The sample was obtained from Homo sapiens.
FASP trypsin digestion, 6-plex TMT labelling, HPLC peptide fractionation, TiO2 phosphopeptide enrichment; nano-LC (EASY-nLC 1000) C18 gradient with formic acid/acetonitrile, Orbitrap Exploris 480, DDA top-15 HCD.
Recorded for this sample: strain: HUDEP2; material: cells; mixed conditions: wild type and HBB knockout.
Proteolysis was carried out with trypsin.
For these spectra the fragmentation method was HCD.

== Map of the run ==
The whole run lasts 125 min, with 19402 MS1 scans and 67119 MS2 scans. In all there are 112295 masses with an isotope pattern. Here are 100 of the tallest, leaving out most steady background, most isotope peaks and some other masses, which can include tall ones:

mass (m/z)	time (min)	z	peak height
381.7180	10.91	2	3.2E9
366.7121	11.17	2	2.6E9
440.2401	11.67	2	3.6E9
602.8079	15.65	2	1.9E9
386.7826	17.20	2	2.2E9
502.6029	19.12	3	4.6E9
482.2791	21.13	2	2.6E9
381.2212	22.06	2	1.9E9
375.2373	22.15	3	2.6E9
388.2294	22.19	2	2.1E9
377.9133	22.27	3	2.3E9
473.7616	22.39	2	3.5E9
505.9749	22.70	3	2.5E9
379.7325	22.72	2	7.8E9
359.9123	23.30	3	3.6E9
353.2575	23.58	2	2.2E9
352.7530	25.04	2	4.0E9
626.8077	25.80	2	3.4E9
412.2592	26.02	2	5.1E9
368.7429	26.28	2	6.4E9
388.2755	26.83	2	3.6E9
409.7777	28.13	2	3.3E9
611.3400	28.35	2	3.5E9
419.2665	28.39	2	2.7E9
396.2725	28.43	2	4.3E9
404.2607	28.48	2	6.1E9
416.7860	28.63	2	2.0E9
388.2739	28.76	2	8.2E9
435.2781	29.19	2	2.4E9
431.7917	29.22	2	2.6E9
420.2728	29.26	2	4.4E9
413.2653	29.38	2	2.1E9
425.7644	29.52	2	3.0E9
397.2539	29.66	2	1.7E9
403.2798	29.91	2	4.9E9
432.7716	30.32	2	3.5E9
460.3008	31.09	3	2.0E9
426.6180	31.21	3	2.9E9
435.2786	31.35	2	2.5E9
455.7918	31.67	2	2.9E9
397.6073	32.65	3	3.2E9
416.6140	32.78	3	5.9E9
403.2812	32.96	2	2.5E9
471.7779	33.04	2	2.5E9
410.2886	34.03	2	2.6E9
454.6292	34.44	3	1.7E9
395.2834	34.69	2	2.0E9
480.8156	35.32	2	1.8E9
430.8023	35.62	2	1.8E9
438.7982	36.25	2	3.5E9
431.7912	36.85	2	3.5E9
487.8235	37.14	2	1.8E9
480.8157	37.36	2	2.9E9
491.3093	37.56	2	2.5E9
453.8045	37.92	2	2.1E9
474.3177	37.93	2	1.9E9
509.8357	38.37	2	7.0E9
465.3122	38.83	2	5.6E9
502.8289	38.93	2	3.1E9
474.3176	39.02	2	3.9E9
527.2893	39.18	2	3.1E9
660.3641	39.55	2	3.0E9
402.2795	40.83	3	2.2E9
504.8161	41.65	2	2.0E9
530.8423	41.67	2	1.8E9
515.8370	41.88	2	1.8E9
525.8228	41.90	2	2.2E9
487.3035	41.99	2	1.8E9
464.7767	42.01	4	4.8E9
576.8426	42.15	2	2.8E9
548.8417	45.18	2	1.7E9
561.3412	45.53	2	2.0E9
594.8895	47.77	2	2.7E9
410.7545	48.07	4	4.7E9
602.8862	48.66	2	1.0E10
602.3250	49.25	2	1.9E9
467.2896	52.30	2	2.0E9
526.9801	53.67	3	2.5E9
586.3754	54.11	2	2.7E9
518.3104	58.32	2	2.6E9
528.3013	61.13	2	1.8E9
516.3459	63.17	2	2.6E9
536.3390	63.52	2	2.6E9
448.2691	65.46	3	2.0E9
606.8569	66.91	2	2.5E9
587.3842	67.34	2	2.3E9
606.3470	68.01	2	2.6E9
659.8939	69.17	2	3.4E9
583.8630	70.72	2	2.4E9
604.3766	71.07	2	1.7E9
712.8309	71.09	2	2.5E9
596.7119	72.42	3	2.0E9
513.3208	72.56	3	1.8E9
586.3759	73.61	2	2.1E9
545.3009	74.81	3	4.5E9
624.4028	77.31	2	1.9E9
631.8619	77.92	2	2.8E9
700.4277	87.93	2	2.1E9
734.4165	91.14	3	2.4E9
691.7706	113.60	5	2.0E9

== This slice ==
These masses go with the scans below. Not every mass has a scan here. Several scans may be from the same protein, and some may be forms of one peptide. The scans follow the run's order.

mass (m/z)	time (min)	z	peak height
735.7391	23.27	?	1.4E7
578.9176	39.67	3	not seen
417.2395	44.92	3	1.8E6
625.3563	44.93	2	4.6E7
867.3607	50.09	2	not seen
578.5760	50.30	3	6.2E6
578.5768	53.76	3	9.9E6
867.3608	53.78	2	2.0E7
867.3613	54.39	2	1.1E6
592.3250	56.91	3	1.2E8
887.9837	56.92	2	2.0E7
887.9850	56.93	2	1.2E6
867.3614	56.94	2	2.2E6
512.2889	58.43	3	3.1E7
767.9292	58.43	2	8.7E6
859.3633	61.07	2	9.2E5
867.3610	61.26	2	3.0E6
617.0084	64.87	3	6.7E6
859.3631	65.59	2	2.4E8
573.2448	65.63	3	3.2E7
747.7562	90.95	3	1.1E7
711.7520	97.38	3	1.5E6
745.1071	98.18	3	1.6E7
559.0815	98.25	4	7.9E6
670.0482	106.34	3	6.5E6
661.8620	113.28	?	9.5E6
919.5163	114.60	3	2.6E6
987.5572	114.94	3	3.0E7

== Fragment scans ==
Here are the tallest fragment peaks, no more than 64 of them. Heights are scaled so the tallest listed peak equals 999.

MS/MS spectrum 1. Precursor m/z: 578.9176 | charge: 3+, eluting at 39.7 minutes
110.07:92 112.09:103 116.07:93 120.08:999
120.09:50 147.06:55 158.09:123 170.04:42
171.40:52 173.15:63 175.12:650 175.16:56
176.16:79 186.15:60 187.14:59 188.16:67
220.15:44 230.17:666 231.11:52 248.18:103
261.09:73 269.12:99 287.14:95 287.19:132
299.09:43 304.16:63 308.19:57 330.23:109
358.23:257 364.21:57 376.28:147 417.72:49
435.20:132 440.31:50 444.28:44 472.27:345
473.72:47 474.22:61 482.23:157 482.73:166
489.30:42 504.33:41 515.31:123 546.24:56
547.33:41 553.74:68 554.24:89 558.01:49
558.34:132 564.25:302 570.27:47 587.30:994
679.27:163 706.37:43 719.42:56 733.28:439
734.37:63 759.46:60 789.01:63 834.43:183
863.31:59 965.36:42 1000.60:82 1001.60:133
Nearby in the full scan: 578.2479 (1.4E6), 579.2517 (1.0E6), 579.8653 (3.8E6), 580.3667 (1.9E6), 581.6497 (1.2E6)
Labelled peaks: 175.12 is y(1), 304.16 is y(2), 435.20 is y(3), 564.25 is y(4), 679.27 is y(5), 287.19 is b(1), 358.23 is b(2), 472.27 is b(3), 587.30 is b(4), 734.37 is b(5), 158.09 is y(1)-17, 287.14 is y(2)-17, 546.24 is y(4)-18, 570.27 is b(4)-17, 330.23 is a(2), 444.28 is a(3), 706.37 is a(5), 261.09 is int. EM, 112.09 is imm R-17, 120.08 is imm F, 230.17 is cleaved tag
Top candidate: [+229.1629]-GANDFM[+15.9949]C[+71.0371]DEMER at M+1
Confidence: 90%
Protein: T-complex protein 1 subunit alpha (TCP1, P17987)

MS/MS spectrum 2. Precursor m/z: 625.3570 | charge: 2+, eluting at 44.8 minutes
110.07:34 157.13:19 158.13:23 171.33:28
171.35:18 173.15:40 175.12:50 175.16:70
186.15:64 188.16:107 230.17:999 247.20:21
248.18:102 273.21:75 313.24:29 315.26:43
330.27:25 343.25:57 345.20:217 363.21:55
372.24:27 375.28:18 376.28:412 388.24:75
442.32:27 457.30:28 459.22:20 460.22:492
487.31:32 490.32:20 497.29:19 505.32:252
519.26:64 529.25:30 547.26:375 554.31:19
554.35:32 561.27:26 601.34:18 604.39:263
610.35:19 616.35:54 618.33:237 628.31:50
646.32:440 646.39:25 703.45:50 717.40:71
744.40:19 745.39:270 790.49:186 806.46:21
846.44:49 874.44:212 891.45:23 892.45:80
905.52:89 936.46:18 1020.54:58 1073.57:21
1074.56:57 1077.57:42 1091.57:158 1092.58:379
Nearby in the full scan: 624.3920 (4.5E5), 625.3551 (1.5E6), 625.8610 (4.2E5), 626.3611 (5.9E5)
Labelled peaks: 376.28 is y(1), 505.32 is y(2), 604.39 is y(3), 703.45 is y(4), 790.49 is y(5), 905.52 is y(6), 345.20 is b(1), 460.22 is b(2), 547.26 is b(3), 646.32 is b(4), 745.39 is b(5), 874.44 is b(6), 487.31 is y(2)-18, 529.25 is b(3)-18, 628.31 is b(4)-18, 519.26 is a(3), 618.33 is a(4), 717.40 is a(5), 846.44 is a(6), 616.35 is precursor-18(2+), 230.17 is cleaved tag
Top candidate: (+229.16)-DDSVVEK(+229.16)
Confidence: 99%
Protein: Mitochondrial proton/calcium exchanger protein (LETM1, O95202) (or a close relative)

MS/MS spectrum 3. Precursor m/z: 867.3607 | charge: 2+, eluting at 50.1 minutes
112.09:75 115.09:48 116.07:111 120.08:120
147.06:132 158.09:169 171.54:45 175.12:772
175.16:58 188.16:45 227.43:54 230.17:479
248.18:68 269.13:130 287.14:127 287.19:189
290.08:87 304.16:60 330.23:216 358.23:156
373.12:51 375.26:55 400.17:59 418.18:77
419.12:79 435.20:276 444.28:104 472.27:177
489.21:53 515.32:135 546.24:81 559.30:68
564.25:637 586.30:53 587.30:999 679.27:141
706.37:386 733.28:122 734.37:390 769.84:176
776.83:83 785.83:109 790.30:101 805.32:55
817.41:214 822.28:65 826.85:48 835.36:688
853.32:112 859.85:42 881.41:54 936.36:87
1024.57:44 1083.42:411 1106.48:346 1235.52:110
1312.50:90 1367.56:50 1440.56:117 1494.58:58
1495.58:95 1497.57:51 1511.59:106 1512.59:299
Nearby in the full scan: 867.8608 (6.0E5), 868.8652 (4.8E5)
Labelled peaks: 175.12 is y(1), 304.16 is y(2), 435.20 is y(3), 564.25 is y(4), 679.27 is y(5), 853.32 is y(6), 287.19 is b(1), 358.23 is b(2), 472.27 is b(3), 587.30 is b(4), 734.37 is b(5), 881.41 is b(6), 158.09 is y(1)-17, 287.14 is y(2)-17, 418.18 is y(3)-17, 546.24 is y(4)-18, 936.36 is y(7)-64, 1083.42 is y(8)-64, 1312.50 is y(10)-64, 817.41 is b(6)-64, 1106.48 is b(8)-64, 1235.52 is b(9)-64, 330.23 is a(2), 444.28 is a(3), 559.30 is a(4), 706.37 is a(5), 835.36 is precursor-64(2+), 290.08 is int. C[+71.0371]D, 419.12 is int. C[+71.0371]DE, 112.09 is imm R-17, 120.08 is imm F, 230.17 is cleaved tag
Top candidate: [+229.1629]-GANDFM[+15.9949]C[+71.0371]DEMER
Confidence: 90%
Protein: T-complex protein 1 subunit alpha (TCP1, P17987)

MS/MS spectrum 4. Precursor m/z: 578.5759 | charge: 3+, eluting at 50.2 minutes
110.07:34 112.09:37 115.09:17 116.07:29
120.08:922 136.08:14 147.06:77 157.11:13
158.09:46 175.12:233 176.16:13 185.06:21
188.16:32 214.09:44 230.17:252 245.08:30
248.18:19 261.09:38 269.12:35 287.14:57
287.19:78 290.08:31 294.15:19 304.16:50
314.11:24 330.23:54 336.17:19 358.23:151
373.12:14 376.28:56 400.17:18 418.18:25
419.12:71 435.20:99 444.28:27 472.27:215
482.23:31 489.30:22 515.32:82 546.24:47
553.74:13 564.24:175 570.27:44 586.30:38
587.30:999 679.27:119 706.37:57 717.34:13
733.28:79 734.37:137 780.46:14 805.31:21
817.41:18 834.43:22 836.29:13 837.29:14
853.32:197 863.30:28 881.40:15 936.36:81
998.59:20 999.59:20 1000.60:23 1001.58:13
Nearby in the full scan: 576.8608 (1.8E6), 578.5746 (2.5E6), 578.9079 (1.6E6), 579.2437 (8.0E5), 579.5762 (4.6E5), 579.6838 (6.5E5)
The same neutral mass as scan 3, at another charge and at about the same time. Recurring here: that scan's b(5), b(6), y(1), y(2), y(3), y(4), y(5) and y(6).
Labelled peaks: 175.12 is y(1), 304.16 is y(2), 435.20 is y(3), 564.24 is y(4), 679.27 is y(5), 853.32 is y(6), 287.19 is b(1), 358.23 is b(2), 472.27 is b(3), 587.30 is b(4), 734.37 is b(5), 881.40 is b(6), 157.11 is y(1)-18, 158.09 is y(1)-17, 287.14 is y(2)-17, 418.18 is y(3)-17, 546.24 is y(4)-18, 836.29 is y(6)-17, 936.36 is y(7)-64, 570.27 is b(4)-17, 717.34 is b(5)-17, 817.41 is b(6)-64, 330.23 is a(2), 444.28 is a(3), 706.37 is a(5), 245.08 is int. DE, 261.09 is int. EM, 290.08 is int. C[+71.0371]D, 419.12 is int. C[+71.0371]DE, 112.09 is imm R-17, 120.08 is imm F, 230.17 is cleaved tag
Top candidate: [+229.1629]-GANDFM[+15.9949]C[+71.0371]DEMER
Confidence: 90%
Protein: T-complex protein 1 subunit alpha (TCP1, P17987)

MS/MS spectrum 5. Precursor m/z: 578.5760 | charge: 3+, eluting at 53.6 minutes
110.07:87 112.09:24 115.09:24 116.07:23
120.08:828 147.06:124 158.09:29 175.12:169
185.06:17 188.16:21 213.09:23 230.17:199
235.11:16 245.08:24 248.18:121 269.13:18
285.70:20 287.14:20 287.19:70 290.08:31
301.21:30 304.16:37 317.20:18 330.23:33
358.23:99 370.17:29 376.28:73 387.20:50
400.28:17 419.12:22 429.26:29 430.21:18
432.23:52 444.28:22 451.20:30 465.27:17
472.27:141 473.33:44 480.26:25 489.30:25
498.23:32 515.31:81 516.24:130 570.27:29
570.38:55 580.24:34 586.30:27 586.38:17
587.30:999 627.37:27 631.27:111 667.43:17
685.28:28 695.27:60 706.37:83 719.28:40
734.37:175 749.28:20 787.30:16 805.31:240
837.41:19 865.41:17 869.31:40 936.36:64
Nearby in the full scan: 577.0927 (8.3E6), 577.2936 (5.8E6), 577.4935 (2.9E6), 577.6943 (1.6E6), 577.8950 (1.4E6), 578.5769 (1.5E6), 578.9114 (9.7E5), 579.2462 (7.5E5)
The same precursor as scan 4, but 3 min later. A modification may sit on another residue here, which would move the fragments between the two sites. Shared peaks include scan 4's b(1), b(2), b(3), b(4), b(5), y(1) and y(2).
Labelled peaks: 175.12 is y(1), 304.16 is y(2), 451.20 is y(3), 580.24 is y(4), 695.27 is y(5), 869.31 is y(6), 287.19 is b(1), 358.23 is b(2), 472.27 is b(3), 587.30 is b(4), 734.37 is b(5), 865.41 is b(6), 158.09 is y(1)-17, 287.14 is y(2)-17, 387.20 is y(3)-64, 516.24 is y(4)-64, 631.27 is y(5)-64, 805.31 is y(6)-64, 936.36 is y(7)-64, 570.27 is b(4)-17, 330.23 is a(2), 444.28 is a(3), 706.37 is a(5), 837.41 is a(6), 245.08 is int. DE, 290.08 is int. C[+71.0371]D, 419.12 is int. C[+71.0371]DE, 112.09 is imm R-17, 120.08 is imm F, 230.17 is cleaved tag
Top candidate: [+229.1629]-GANDFMC[+71.0371]DEM[+15.9949]ER
Confidence: 90%
Protein: T-complex protein 1 subunit alpha (TCP1, P17987)

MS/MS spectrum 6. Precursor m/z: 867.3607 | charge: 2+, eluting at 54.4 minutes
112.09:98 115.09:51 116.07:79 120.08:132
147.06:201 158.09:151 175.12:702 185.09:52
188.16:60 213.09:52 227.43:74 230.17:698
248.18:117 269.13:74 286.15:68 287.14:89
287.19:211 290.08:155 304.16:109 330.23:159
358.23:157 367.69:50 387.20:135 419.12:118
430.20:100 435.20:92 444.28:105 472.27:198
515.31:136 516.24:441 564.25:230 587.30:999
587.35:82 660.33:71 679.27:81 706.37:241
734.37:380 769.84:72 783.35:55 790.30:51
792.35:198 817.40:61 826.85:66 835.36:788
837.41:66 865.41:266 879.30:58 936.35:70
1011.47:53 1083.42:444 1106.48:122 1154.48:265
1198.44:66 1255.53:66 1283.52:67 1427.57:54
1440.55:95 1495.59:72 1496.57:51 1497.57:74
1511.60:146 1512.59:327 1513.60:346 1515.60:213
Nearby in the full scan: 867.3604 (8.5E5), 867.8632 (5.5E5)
The same precursor as scan 3, but 4 min later. Shared peaks include that scan's b(3), b(4), b(5), y(1), y(2), y(3), y(4) and y(5).
Labelled peaks: 175.12 is y(1), 304.16 is y(2), 435.20 is y(3), 564.25 is y(4), 679.27 is y(5), 287.19 is b(1), 358.23 is b(2), 472.27 is b(3), 587.30 is b(4), 734.37 is b(5), 158.09 is y(1)-17, 286.15 is y(2)-18, 287.14 is y(2)-17, 936.35 is y(7)-64, 1083.42 is y(8)-64, 817.40 is b(6)-64, 1106.48 is b(8)-64, 330.23 is a(2), 444.28 is a(3), 706.37 is a(5), 835.36 is precursor-64(2+), 419.12 is int. C[+71.0371]DE, 112.09 is imm R-17, 120.08 is imm F, 230.17 is cleaved tag
Top candidate: [+229.1629]-GANDFM[+15.9949]C[+71.0371]DEMER
Confidence: 75%
Alternative assignments: [+229.1629]-GANDFMC[+71.0371]DEM[+15.9949]ER, probability 15%
The fragments leave the site open.
Protein: T-complex protein 1 subunit alpha (TCP1, P17987)

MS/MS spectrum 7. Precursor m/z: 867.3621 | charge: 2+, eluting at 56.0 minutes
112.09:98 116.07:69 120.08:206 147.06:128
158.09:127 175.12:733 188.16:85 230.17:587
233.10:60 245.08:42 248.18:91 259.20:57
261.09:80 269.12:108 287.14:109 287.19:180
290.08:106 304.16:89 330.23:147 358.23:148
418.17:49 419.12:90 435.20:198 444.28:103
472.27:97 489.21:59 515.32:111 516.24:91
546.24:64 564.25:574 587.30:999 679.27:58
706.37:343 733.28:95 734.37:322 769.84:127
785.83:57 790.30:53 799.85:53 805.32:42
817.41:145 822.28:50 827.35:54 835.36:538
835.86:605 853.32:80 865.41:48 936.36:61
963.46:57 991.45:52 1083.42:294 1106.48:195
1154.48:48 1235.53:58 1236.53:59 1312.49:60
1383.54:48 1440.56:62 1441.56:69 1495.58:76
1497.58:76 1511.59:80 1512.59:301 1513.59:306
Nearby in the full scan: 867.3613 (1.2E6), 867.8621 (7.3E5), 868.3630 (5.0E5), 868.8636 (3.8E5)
Same precursor as scan 3, but 6 min later. Shared peaks include that scan's b(4), b(5), y(1), y(2), y(3), y(4), y(5) and y(6).
Labelled peaks: 175.12 is y(1), 304.16 is y(2), 435.20 is y(3), 564.25 is y(4), 679.27 is y(5), 853.32 is y(6), 287.19 is b(1), 358.23 is b(2), 472.27 is b(3), 587.30 is b(4), 734.37 is b(5), 158.09 is y(1)-17, 287.14 is y(2)-17, 418.17 is y(3)-17, 546.24 is y(4)-18, 936.36 is y(7)-64, 1083.42 is y(8)-64, 1312.49 is y(10)-64, 1383.54 is y(11)-64, 817.41 is b(6)-64, 991.45 is b(7)-64, 1106.48 is b(8)-64, 259.20 is a(1), 330.23 is a(2), 444.28 is a(3), 706.37 is a(5), 835.36 is precursor-64(2+), 233.10 is int. EM-28, 245.08 is int. DE, 261.09 is int. EM, 290.08 is int. C[+71.0371]D, 419.12 is int. C[+71.0371]DE, 112.09 is imm R-17, 120.08 is imm F, 230.17 is cleaved tag, 835.86 is precursor-64(2+) 13C
Top candidate: [+229.1629]-GANDFM[+15.9949]C[+71.0371]DEMER
Confidence: 90%
Protein: T-complex protein 1 subunit alpha (TCP1, P17987)

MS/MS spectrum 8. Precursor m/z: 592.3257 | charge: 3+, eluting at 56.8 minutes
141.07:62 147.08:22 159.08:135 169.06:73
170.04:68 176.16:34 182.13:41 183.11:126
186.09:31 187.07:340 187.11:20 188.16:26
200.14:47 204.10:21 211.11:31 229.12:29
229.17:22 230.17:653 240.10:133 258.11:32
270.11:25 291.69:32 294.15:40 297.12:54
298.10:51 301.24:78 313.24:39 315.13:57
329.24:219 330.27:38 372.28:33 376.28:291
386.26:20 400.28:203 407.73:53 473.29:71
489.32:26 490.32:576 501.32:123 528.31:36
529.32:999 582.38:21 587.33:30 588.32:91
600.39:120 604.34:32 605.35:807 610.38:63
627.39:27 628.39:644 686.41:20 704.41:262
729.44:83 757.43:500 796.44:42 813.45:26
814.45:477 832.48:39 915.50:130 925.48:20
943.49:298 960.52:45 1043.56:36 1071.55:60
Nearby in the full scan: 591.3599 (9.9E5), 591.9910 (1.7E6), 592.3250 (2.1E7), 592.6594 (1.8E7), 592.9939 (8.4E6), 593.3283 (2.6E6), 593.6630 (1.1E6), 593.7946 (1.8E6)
Labelled peaks: 376.28 is y(1), 490.32 is y(2), 605.35 is y(3), 704.41 is y(4), 832.48 is y(5), 329.24 is b(1), 400.28 is b(2), 529.32 is b(3), 628.39 is b(4), 757.43 is b(5), 814.45 is b(6), 943.49 is b(7), 1071.55 is b(8), 473.29 is y(2)-17, 587.33 is y(3)-18, 588.32 is y(3)-17, 686.41 is y(4)-18, 407.73 is y(5)-18(2+), 610.38 is b(4)-18, 796.44 is b(6)-18, 925.48 is b(7)-18, 301.24 is a(1), 372.28 is a(2), 501.32 is a(3), 600.39 is a(4), 729.44 is a(5), 915.50 is a(7), 1043.56 is a(8), 159.08 is int. EG-28, 169.06 is int. EG-18, 187.07 is int. EG, 211.11 is int. EV-18, 229.12 is int. EV, 240.10 is int. EQ-18, 258.11 is int. EQ, 297.12 is int. GEQ-18, 315.13 is int. GEQ, 230.17 is cleaved tag
Top candidate: (+229.16)-VAEVEGEQVDNK(+229.16)
Confidence: 99%
Protein: Mitochondrial proton/calcium exchanger protein (LETM1, O95202)

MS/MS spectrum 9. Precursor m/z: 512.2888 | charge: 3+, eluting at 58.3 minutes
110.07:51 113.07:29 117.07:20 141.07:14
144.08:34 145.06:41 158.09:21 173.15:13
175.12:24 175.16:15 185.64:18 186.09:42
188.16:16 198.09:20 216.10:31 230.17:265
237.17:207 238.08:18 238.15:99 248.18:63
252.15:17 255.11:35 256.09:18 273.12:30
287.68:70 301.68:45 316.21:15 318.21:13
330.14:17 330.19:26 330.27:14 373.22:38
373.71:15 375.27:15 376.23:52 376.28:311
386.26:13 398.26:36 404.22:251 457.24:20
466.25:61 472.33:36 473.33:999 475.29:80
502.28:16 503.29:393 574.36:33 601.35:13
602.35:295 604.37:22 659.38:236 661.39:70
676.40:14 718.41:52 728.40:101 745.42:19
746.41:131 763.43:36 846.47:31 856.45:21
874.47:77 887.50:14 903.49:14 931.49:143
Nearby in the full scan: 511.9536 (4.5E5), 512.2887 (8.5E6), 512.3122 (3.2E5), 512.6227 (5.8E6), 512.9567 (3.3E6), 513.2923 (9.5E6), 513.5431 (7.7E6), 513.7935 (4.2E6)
Labelled peaks: 376.28 is y(1), 473.33 is y(2), 237.17 is y(2)(2+), 604.37 is y(3), 661.39 is y(4), 404.22 is b(1), 503.29 is b(2), 602.35 is b(3), 659.38 is b(4), 746.41 is b(5), 874.47 is b(6), 931.49 is b(7), 728.40 is b(5)-18, 856.45 is b(6)-18, 376.23 is a(1), 475.29 is a(2), 574.36 is a(3), 718.41 is a(5), 846.47 is a(6), 903.49 is a(7), 117.07 is int. GS-28, 145.06 is int. GS, 158.09 is int. QG-28, 186.09 is int. QG, 198.09 is int. SQ-18, 216.10 is int. SQ, 255.11 is int. GSQ-18, 273.12 is int. GSQ, 330.14 is int. GSQG, 230.17 is cleaved tag
Top candidate: [+229.1629]-C[+71.0371]VVGSQGMPK[+229.1629]
Confidence: 90%
Protein: T-complex protein 1 subunit alpha (TCP1, P17987)

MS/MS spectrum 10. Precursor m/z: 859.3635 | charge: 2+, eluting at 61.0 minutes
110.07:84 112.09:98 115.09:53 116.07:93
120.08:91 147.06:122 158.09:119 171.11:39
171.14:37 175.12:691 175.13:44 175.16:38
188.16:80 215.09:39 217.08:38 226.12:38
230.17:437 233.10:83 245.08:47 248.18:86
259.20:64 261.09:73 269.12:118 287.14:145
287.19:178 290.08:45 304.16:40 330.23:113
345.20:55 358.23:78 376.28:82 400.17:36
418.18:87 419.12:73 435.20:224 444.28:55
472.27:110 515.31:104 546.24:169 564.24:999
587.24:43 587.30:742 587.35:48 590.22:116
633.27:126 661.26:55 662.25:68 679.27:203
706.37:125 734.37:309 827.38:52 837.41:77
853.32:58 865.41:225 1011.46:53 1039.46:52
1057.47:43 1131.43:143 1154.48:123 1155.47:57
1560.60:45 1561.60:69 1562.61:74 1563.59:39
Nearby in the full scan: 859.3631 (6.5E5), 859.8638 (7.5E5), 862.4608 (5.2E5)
Compared with scan 4, the neutral mass is about 15.99 Da lighter. The peaks in common include scan 4's b(4), b(5), y(1), y(2), y(3), y(4), y(5) and y(6). Shifted by that mass: that scan's b(6) to 865.41.
Labelled peaks: 175.12 is y(1), 304.16 is y(2), 435.20 is y(3), 564.24 is y(4), 679.27 is y(5), 853.32 is y(6), 1131.43 is y(8), 287.19 is b(1), 358.23 is b(2), 472.27 is b(3), 587.30 is b(4), 734.37 is b(5), 865.41 is b(6), 1039.46 is b(7), 1154.48 is b(8), 158.09 is y(1)-17, 287.14 is y(2)-17, 418.18 is y(3)-17, 546.24 is y(4)-18, 661.26 is y(5)-18, 662.25 is y(5)-17, 259.20 is a(1), 330.23 is a(2), 444.28 is a(3), 706.37 is a(5), 837.41 is a(6), 1011.46 is a(7), 217.08 is int. DE-28, 233.10 is int. EM-28, 245.08 is int. DE, 261.09 is int. EM, 290.08 is int. C[+71.0371]D, 419.12 is int. C[+71.0371]DE, 112.09 is imm R-17, 120.08 is imm F, 230.17 is cleaved tag
Top candidate: [+229.1629]-GANDFMC[+71.0371]DEMER
Confidence: 90%
Protein: T-complex protein 1 subunit alpha (TCP1, P17987)

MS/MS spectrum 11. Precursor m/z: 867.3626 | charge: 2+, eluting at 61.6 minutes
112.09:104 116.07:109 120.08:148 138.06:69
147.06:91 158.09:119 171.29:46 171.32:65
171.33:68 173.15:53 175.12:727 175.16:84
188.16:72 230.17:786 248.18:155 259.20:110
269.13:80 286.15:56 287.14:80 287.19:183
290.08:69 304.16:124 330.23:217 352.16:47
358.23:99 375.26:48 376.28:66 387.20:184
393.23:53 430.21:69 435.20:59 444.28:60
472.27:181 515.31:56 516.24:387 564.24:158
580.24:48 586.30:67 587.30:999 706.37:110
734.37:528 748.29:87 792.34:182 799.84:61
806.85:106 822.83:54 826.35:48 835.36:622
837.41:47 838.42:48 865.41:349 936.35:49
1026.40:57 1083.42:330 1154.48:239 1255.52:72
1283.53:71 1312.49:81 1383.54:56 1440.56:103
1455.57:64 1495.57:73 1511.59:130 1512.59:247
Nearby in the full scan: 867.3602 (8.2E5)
The same precursor as scan 7, but 6 min later. A modification may sit on another residue here, which would move the fragments between the two sites. Shared peaks include that scan's b(1), b(2), b(3), b(4), b(5), y(1) and y(2).
Labelled peaks: 175.12 is y(1), 304.16 is y(2), 580.24 is y(4), 287.19 is b(1), 358.23 is b(2), 472.27 is b(3), 587.30 is b(4), 734.37 is b(5), 865.41 is b(6), 1154.48 is b(8), 1283.53 is b(9), 158.09 is y(1)-17, 286.15 is y(2)-18, 287.14 is y(2)-17, 387.20 is y(3)-64, 516.24 is y(4)-64, 936.35 is y(7)-64, 1083.42 is y(8)-64, 1312.49 is y(10)-64, 1383.54 is y(11)-64, 259.20 is a(1), 330.23 is a(2), 444.28 is a(3), 706.37 is a(5), 837.41 is a(6), 835.36 is precursor-64(2+), 290.08 is int. C[+71.0371]D, 112.09 is imm R-17, 120.08 is imm F, 230.17 is cleaved tag, 838.42 is a(6) 13C
Top candidate: [+229.1629]-GANDFMC[+71.0371]DEM[+15.9949]ER
Confidence: 90%
Protein: T-complex protein 1 subunit alpha (TCP1, P17987)

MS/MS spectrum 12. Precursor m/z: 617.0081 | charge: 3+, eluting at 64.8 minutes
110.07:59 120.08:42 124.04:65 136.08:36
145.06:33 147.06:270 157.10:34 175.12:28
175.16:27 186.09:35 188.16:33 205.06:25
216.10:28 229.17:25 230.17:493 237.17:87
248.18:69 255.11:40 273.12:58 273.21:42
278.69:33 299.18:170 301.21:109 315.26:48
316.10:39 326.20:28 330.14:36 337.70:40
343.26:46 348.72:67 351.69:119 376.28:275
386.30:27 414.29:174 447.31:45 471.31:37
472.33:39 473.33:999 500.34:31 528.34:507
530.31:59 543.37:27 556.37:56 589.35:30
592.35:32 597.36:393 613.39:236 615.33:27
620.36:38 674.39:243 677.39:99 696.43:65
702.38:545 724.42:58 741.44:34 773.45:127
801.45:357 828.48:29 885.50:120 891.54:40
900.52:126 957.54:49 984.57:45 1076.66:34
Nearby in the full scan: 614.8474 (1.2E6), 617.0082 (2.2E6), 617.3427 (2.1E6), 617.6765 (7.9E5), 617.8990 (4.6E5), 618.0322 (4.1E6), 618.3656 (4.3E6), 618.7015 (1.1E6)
Relative to scan 9, this peptide measures about 314.16 Da heavier. The peaks in common include scan 9's y(1), y(2) and y(2)(2+).
Labelled peaks: 376.28 is y(1), 473.33 is y(2), 237.17 is y(2)(2+), 620.36 is y(3), 677.39 is y(4), 301.21 is b(1), 414.29 is b(2), 528.34 is b(3), 702.38 is b(4), 801.45 is b(5), 900.52 is b(6), 957.54 is b(7), 556.37 is y(3)-64, 613.39 is y(4)-64, 741.44 is y(5)-64, 828.48 is y(6)-64, 885.50 is y(7)-64, 984.57 is y(8)-64, 273.21 is a(1), 386.30 is a(2), 500.34 is a(3), 674.39 is a(4), 773.45 is a(5), 145.06 is int. GS, 157.10 is int. VG, 186.09 is int. QG, 205.06 is int. GM[+15.9949], 216.10 is int. SQ, 255.11 is int. GSQ-18, 273.12 is int. GSQ, 330.14 is int. GSQG, 230.17 is cleaved tag
Top candidate: [+229.1629]-ALNC[+71.0371]VVGSQGM[+15.9949]PK[+229.1629]
Confidence: 90%
Protein: T-complex protein 1 subunit alpha (TCP1, P17987)

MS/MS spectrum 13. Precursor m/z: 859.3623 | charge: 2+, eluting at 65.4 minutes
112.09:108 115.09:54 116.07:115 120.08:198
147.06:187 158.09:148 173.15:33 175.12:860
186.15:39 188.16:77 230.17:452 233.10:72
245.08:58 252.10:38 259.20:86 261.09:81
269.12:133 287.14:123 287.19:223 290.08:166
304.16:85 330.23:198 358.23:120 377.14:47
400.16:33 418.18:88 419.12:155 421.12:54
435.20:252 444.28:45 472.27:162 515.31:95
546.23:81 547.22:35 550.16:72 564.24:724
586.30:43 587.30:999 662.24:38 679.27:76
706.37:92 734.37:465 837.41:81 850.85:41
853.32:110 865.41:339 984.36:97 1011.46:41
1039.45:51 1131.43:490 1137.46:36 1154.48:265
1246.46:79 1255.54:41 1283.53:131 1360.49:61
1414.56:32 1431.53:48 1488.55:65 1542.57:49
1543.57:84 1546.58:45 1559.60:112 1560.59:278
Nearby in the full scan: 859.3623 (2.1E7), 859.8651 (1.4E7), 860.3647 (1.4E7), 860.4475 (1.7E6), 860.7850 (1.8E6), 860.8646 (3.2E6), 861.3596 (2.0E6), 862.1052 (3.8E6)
Same precursor as scan 10, but 4 min later. Shared peaks include scan 10's b(8), y(1), y(2), y(3), y(4), y(5), y(6) and y(8).
Labelled peaks: 175.12 is y(1), 304.16 is y(2), 435.20 is y(3), 564.24 is y(4), 679.27 is y(5), 853.32 is y(6), 984.36 is y(7), 1131.43 is y(8), 1246.46 is y(9), 1360.49 is y(10), 1431.53 is y(11), 287.19 is b(1), 358.23 is b(2), 472.27 is b(3), 587.30 is b(4), 734.37 is b(5), 865.41 is b(6), 1039.45 is b(7), 1154.48 is b(8), 1283.53 is b(9), 1414.56 is b(10), 158.09 is y(1)-17, 287.14 is y(2)-17, 418.18 is y(3)-17, 546.23 is y(4)-18, 547.22 is y(4)-17, 662.24 is y(5)-17, 1137.46 is b(8)-17, 259.20 is a(1), 330.23 is a(2), 444.28 is a(3), 706.37 is a(5), 837.41 is a(6), 1011.46 is a(7), 1255.54 is a(9), 850.85 is precursor-17(2+), 233.10 is int. EM-28, 245.08 is int. DE, 261.09 is int. EM, 290.08 is int. C[+71.0371]D, 377.14 is int. NDF, 419.12 is int. C[+71.0371]DE, 421.12 is int. MC[+71.0371]D, 550.16 is int. MC[+71.0371]DE, 112.09 is imm R-17, 120.08 is imm F, 230.17 is cleaved tag
Top candidate: [+229.1629]-GANDFMC[+71.0371]DEMER
Confidence: 90%
Protein: T-complex protein 1 subunit alpha (TCP1, P17987)

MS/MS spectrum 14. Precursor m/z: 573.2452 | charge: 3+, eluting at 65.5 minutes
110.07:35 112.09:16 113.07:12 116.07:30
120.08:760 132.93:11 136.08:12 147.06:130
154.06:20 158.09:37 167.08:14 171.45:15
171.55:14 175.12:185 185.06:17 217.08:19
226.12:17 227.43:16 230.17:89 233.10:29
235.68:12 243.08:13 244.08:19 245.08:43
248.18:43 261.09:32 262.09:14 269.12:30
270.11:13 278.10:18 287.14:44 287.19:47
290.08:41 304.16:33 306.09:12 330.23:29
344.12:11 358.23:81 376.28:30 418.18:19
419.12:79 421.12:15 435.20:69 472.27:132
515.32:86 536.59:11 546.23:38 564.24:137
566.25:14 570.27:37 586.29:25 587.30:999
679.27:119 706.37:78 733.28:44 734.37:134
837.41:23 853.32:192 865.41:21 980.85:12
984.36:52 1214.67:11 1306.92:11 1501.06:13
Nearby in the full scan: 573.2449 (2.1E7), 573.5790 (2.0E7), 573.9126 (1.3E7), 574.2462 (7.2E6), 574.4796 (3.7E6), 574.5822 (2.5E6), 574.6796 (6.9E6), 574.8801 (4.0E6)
The same neutral mass as scan 10, at another charge, but 4 min later. Shared peaks include scan 10's b(5), b(6), y(1), y(2), y(3), y(4), y(5) and y(6).
Labelled peaks: 175.12 is y(1), 304.16 is y(2), 435.20 is y(3), 564.24 is y(4), 679.27 is y(5), 853.32 is y(6), 984.36 is y(7), 287.19 is b(1), 358.23 is b(2), 472.27 is b(3), 587.30 is b(4), 734.37 is b(5), 865.41 is b(6), 158.09 is y(1)-17, 287.14 is y(2)-17, 418.18 is y(3)-17, 546.23 is y(4)-18, 570.27 is b(4)-17, 330.23 is a(2), 706.37 is a(5), 837.41 is a(6), 217.08 is int. DE-28, 233.10 is int. EM-28, 243.08 is int. EM-18, 245.08 is int. DE, 261.09 is int. EM, 262.09 is int. C[+71.0371]D-28, 278.10 is int. MC[+71.0371]-28, 290.08 is int. C[+71.0371]D, 306.09 is int. MC[+71.0371], 419.12 is int. C[+71.0371]DE, 421.12 is int. MC[+71.0371]D, 112.09 is imm R-17, 120.08 is imm F, 230.17 is cleaved tag
Top candidate: [+229.1629]-GANDFMC[+71.0371]DEMER
Confidence: 90%
Protein: T-complex protein 1 subunit alpha (TCP1, P17987)

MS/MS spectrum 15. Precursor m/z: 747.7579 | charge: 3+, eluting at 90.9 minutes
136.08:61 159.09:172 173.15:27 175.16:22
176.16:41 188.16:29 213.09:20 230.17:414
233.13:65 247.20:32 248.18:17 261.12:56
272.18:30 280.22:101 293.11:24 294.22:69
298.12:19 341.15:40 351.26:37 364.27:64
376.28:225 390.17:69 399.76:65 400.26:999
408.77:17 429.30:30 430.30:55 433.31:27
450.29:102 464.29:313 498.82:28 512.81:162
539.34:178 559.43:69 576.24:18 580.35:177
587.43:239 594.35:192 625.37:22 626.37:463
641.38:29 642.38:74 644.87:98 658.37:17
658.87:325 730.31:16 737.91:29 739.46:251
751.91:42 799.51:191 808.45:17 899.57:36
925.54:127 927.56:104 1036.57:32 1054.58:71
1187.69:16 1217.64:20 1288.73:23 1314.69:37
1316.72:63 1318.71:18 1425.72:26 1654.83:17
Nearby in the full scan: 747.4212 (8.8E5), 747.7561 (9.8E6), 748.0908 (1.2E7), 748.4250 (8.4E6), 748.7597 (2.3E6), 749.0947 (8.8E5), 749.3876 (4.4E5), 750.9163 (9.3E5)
Labelled peaks: 376.28 is y(1), 539.34 is y(2), 626.37 is y(3), 739.46 is y(4), 925.54 is y(5), 1054.58 is y(6), 1217.64 is y(7), 1314.69 is y(8), 1654.83 is y(11), 587.43 is b(1), 294.22 is b(1)(2+), 799.51 is b(3), 400.26 is b(3)(2+), 927.56 is b(4), 464.29 is b(4)(2+), 512.81 is b(5)(2+), 1187.69 is b(6), 594.35 is b(6)(2+), 1316.72 is b(7), 658.87 is b(7)(2+), 751.91 is b(8)(2+), 808.45 is b(9)(2+), 1036.57 is y(6)-18, 1425.72 is y(9)-17, 559.43 is a(1), 899.57 is a(4), 1288.73 is a(7), 213.09 is int. PD, 233.13 is int. PY-28, 261.12 is int. PY, 293.11 is int. YE, 341.15 is int. PDQ, 390.17 is int. PYE, 576.24 is int. PYEW, 730.31 is int. PDQPYE, 136.08 is imm Y, 159.09 is imm W, 230.17 is cleaved tag
Top candidate: (+229.16)-K(+229.16)PDQPYEWLSYK(+229.16)
Confidence: 99%
Protein: Long-chain-fatty-acid--CoA ligase 1 (ACSL1, P33121)

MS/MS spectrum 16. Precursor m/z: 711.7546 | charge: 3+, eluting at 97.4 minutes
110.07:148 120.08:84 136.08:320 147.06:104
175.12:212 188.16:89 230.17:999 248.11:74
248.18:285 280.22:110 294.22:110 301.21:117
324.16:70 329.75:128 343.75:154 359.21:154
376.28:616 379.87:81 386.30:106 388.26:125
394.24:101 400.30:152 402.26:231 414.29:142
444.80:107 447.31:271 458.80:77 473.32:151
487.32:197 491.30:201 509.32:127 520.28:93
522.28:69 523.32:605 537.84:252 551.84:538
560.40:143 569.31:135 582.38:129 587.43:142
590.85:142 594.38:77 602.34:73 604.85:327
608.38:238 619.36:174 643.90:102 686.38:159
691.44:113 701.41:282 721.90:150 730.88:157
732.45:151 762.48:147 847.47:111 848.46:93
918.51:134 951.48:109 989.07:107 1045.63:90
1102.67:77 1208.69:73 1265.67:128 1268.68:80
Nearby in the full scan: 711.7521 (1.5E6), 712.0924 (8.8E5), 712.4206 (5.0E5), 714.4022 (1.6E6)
Labelled peaks: 376.28 is y(1), 491.30 is y(2), 619.36 is y(3), 732.45 is y(4), 847.47 is y(5), 918.51 is y(6), 587.43 is b(1), 294.22 is b(1)(2+), 343.75 is b(2)(2+), 400.30 is b(3)(2+), 487.32 is b(4)(2+), 1102.67 is b(5), 551.84 is b(5)(2+), 608.38 is b(6)(2+), 643.90 is b(7)(2+), 701.41 is b(8)(2+), 602.34 is y(3)-17, 230.17 is cleaved tag
Top candidate: [+229.1629]-K[+229.1629]VLC[+71.0371]ELADLQDK[+229.1629]
Confidence: 90%
Protein: T-complex protein 1 subunit alpha (TCP1, P17987)

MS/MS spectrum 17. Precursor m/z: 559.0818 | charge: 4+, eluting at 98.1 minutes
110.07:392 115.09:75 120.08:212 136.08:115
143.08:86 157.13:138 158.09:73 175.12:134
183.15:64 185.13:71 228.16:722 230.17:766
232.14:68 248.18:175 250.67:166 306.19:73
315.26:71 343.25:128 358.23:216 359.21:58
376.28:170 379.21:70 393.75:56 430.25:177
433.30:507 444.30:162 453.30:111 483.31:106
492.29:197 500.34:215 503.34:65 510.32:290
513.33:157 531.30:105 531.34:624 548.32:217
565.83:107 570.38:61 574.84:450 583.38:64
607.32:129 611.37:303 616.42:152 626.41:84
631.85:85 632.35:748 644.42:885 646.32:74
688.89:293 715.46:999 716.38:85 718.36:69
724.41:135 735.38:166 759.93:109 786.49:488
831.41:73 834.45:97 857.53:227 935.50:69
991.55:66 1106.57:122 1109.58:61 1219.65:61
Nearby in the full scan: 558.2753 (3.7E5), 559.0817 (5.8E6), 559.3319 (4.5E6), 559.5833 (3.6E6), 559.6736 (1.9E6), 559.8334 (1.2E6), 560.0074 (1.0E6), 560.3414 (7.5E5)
Labelled peaks: 376.28 is y(1), 433.30 is y(2), 548.32 is y(3), 453.30 is y(4)(2+), 510.32 is y(5)(2+), 574.84 is y(6)(2+), 632.35 is y(7)(2+), 688.89 is y(8)(2+), 724.41 is y(9)(2+), 759.93 is y(10)(2+), 343.25 is b(1), 444.30 is b(2), 531.34 is b(3), 644.42 is b(4), 715.46 is b(5), 786.49 is b(6), 857.53 is b(7), 531.30 is y(3)-17, 565.83 is y(6)-18(2+), 513.33 is b(3)-18, 626.41 is b(4)-18, 315.26 is a(1), 503.34 is a(3), 616.42 is a(4), 115.09 is int. AA-28, 143.08 is int. AA, 157.13 is int. LA-28, 185.13 is int. LA, 716.38 is int. DENK(+229.16), 230.17 is cleaved tag
Top candidate: (+229.16)-LTSLAAALDENK(+229.16)DGK(+229.16)
Confidence: 99%
Protein: Mitochondrial proton/calcium exchanger protein (LETM1, O95202)

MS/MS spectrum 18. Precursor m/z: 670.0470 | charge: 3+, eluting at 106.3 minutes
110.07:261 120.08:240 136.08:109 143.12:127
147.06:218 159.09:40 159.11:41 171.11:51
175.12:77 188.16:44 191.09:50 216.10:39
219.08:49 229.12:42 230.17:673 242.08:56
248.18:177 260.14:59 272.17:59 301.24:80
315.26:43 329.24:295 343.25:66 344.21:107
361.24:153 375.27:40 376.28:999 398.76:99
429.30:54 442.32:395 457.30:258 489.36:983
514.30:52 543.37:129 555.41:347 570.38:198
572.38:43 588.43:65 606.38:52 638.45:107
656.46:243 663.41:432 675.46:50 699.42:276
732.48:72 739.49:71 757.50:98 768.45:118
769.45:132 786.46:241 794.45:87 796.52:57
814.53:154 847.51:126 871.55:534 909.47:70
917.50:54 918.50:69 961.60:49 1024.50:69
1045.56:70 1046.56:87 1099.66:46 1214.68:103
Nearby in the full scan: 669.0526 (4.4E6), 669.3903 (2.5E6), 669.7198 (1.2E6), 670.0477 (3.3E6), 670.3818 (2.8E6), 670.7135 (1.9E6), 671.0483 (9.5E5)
Labelled peaks: 376.28 is y(1), 489.36 is y(2), 663.41 is y(3), 794.45 is y(4), 909.47 is y(5), 1024.50 is y(6), 329.24 is b(1), 442.32 is b(2), 555.41 is b(3), 656.46 is b(4), 757.50 is b(5), 814.53 is b(6), 871.55 is b(7), 1099.66 is b(9), 1214.68 is b(10), 638.45 is b(4)-18, 739.49 is b(5)-18, 796.52 is b(6)-18, 301.24 is a(1), 143.12 is int. GI-28, 171.11 is int. GI, 216.10 is int. TGG, 229.12 is int. ID, 230.17 is cleaved tag
Top candidate: [+229.1629]-VILTTGGIDDMC[+71.0371]LK[+229.1629]
Confidence: 90%
Protein: T-complex protein 1 subunit alpha (TCP1, P17987)

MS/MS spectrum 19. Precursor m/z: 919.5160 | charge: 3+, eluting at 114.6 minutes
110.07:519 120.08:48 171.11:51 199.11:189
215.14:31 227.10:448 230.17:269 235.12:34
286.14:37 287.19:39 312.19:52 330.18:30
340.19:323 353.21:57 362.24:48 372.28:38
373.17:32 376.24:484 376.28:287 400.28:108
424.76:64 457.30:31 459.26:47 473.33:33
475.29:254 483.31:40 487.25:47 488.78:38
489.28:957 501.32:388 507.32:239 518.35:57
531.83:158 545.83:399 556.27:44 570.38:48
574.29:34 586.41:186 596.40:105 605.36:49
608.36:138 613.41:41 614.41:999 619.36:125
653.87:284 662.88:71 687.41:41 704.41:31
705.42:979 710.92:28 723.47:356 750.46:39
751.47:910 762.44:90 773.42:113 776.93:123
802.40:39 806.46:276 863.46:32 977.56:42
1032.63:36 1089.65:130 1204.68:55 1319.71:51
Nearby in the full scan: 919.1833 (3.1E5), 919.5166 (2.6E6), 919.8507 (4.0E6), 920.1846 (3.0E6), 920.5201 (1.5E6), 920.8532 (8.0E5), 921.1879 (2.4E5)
Labelled peaks: 376.28 is y(1), 507.32 is y(2), 608.36 is y(3), 705.42 is y(4), 353.21 is y(4)(2+), 806.46 is y(5), 1032.63 is y(7), 1089.65 is y(8), 1204.68 is y(9), 1319.71 is y(10), 287.19 is b(1), 400.28 is b(2), 501.32 is b(3), 614.41 is b(4), 751.47 is b(5), 376.24 is b(5)(2+), 424.76 is b(6)(2+), 977.56 is b(7), 489.28 is b(7)(2+), 545.83 is b(8)(2+), 619.36 is b(9)(2+), 662.88 is b(10)(2+), 776.93 is b(12)(2+), 687.41 is y(4)-18, 483.31 is b(3)-18, 596.40 is b(4)-18, 653.87 is b(10)-18(2+), 372.28 is a(2), 473.33 is a(3), 586.41 is a(4), 723.47 is a(5), 171.11 is int. GL, 199.11 is int. TP, 215.14 is int. IT, 227.10 is int. PE, 235.12 is int. HP, 286.14 is int. N(+0.98)GL, 312.19 is int. LTP, 340.19 is int. PEL, 487.25 is int. PELF, 574.29 is int. PELFS, 110.07 is imm H, 120.08 is imm F, 230.17 is cleaved tag
Top candidate: (+229.16)-GITLHPELFSIDN(+0.98)GLLTPTMK(+229.16)
Confidence: 99%
Protein: Long-chain-fatty-acid--CoA ligase 1 (ACSL1, P33121)

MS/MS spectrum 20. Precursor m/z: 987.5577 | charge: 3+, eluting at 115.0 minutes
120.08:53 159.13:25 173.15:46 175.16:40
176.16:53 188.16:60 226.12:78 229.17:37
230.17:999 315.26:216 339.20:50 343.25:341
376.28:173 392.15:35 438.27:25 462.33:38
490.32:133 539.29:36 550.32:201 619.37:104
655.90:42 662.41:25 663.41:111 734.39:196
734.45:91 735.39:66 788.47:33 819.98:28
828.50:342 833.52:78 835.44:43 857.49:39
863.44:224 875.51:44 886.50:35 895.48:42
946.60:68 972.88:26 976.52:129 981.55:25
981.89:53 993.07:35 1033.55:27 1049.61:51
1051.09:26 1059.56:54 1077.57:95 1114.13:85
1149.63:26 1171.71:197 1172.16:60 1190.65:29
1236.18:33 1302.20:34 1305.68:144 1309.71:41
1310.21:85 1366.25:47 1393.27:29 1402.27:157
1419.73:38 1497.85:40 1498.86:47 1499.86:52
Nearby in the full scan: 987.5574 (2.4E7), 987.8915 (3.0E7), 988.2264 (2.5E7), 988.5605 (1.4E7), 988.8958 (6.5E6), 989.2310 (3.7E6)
Labelled peaks: 376.28 is y(1), 550.32 is y(2), 663.41 is y(3), 833.52 is y(5), 946.60 is y(6), 1171.71 is y(8), 828.50 is y(12)(2+), 993.07 is y(15)(2+), 1049.61 is y(16)(2+), 1236.18 is y(19)(2+), 1309.71 is y(20)(2+), 343.25 is b(1), 490.32 is b(2), 619.37 is b(3), 734.39 is b(4), 863.44 is b(5), 976.52 is b(6), 1077.57 is b(7), 1190.65 is b(8), 1305.68 is b(9), 1419.73 is b(10), 895.48 is b(13)(2+), 1149.63 is b(18)(2+), 655.90 is y(9)-17(2+), 819.98 is y(12)-17(2+), 1059.56 is b(7)-18, 315.26 is a(1), 462.33 is a(2), 835.44 is a(5), 981.55 is precursor-18(3+), 981.89 is precursor-17(3+), 226.12 is int. PQ, 339.20 is int. PQL, 392.15 is int. FED, 438.27 is int. PQLV, 120.08 is imm F, 230.17 is cleaved tag, 1310.21 is y(20)(2+) 13C
Top candidate: [+229.1629]-LFEDELTLDNLTRPQLVALC[+71.0371]K[+229.1629]
Confidence: 90%
Protein: Mitochondrial proton/calcium exchanger protein (LETM1, O95202)

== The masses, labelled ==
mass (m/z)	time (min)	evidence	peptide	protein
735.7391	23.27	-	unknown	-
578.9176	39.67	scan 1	[+229.1629]-GANDFM[+15.9949]C[+71.0371]DEMER at M+1	TCP1
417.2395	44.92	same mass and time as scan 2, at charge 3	(+229.16)-DDSVVEK(+229.16)	LETM1 (or a close relative)
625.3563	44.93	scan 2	(+229.16)-DDSVVEK(+229.16)	LETM1 (or a close relative)
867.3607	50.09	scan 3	[+229.1629]-GANDFM[+15.9949]C[+71.0371]DEMER	TCP1
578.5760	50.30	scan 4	[+229.1629]-GANDFM[+15.9949]C[+71.0371]DEMER	TCP1
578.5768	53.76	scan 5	[+229.1629]-GANDFMC[+71.0371]DEM[+15.9949]ER	TCP1
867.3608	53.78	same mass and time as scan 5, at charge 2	[+229.1629]-GANDFMC[+71.0371]DEM[+15.9949]ER	TCP1
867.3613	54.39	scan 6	[+229.1629]-GANDFM[+15.9949]C[+71.0371]DEMER (site uncertain)	TCP1
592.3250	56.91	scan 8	(+229.16)-VAEVEGEQVDNK(+229.16)	LETM1
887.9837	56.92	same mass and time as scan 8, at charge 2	(+229.16)-VAEVEGEQVDNK(+229.16)	LETM1
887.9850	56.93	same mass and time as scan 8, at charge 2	(+229.16)-VAEVEGEQVDNK(+229.16)	LETM1
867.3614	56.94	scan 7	[+229.1629]-GANDFM[+15.9949]C[+71.0371]DEMER	TCP1
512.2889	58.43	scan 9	[+229.1629]-C[+71.0371]VVGSQGMPK[+229.1629]	TCP1
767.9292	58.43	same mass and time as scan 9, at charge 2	[+229.1629]-C[+71.0371]VVGSQGMPK[+229.1629]	TCP1
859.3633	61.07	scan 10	[+229.1629]-GANDFMC[+71.0371]DEMER	TCP1
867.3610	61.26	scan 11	[+229.1629]-GANDFMC[+71.0371]DEM[+15.9949]ER	TCP1
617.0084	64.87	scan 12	[+229.1629]-ALNC[+71.0371]VVGSQGM[+15.9949]PK[+229.1629]	TCP1
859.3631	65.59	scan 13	[+229.1629]-GANDFMC[+71.0371]DEMER	TCP1
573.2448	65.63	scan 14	[+229.1629]-GANDFMC[+71.0371]DEMER	TCP1
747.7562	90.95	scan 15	(+229.16)-K(+229.16)PDQPYEWLSYK(+229.16)	ACSL1
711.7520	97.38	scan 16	[+229.1629]-K[+229.1629]VLC[+71.0371]ELADLQDK[+229.1629]	TCP1
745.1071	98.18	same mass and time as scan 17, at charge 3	(+229.16)-LTSLAAALDENK(+229.16)DGK(+229.16)	LETM1
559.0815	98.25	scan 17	(+229.16)-LTSLAAALDENK(+229.16)DGK(+229.16)	LETM1
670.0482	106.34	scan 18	[+229.1629]-VILTTGGIDDMC[+71.0371]LK[+229.1629]	TCP1
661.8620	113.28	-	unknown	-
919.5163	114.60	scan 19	(+229.16)-GITLHPELFSIDN(+0.98)GLLTPTMK(+229.16)	ACSL1
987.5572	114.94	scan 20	[+229.1629]-LFEDELTLDNLTRPQLVALC[+71.0371]K[+229.1629]	LETM1

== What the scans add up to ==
- Scans 1, 3, 4, 5, 6, 7, 9, 10, 11, 12, 13, 14, 16 and 18: 5 peptides of T-complex protein 1 subunit alpha (TCP1, P17987). These scans cover residues 73-84, 215-227, 285-298 and 379-390 of its 556 residues.
- Scans 2, 8, 17 and 20: 4 peptides of Mitochondrial proton/calcium exchanger protein (LETM1, O95202). These scans cover residues 116-122, 311-331, 452-463 and 668-682 of its 739 residues. 1 of the peptides could also come from a close relative.
- Scans 15 and 19: 2 peptides of Long-chain-fatty-acid--CoA ligase 1 (ACSL1, P33121). These scans cover residues 113-124 and 655-675 of its 698 residues.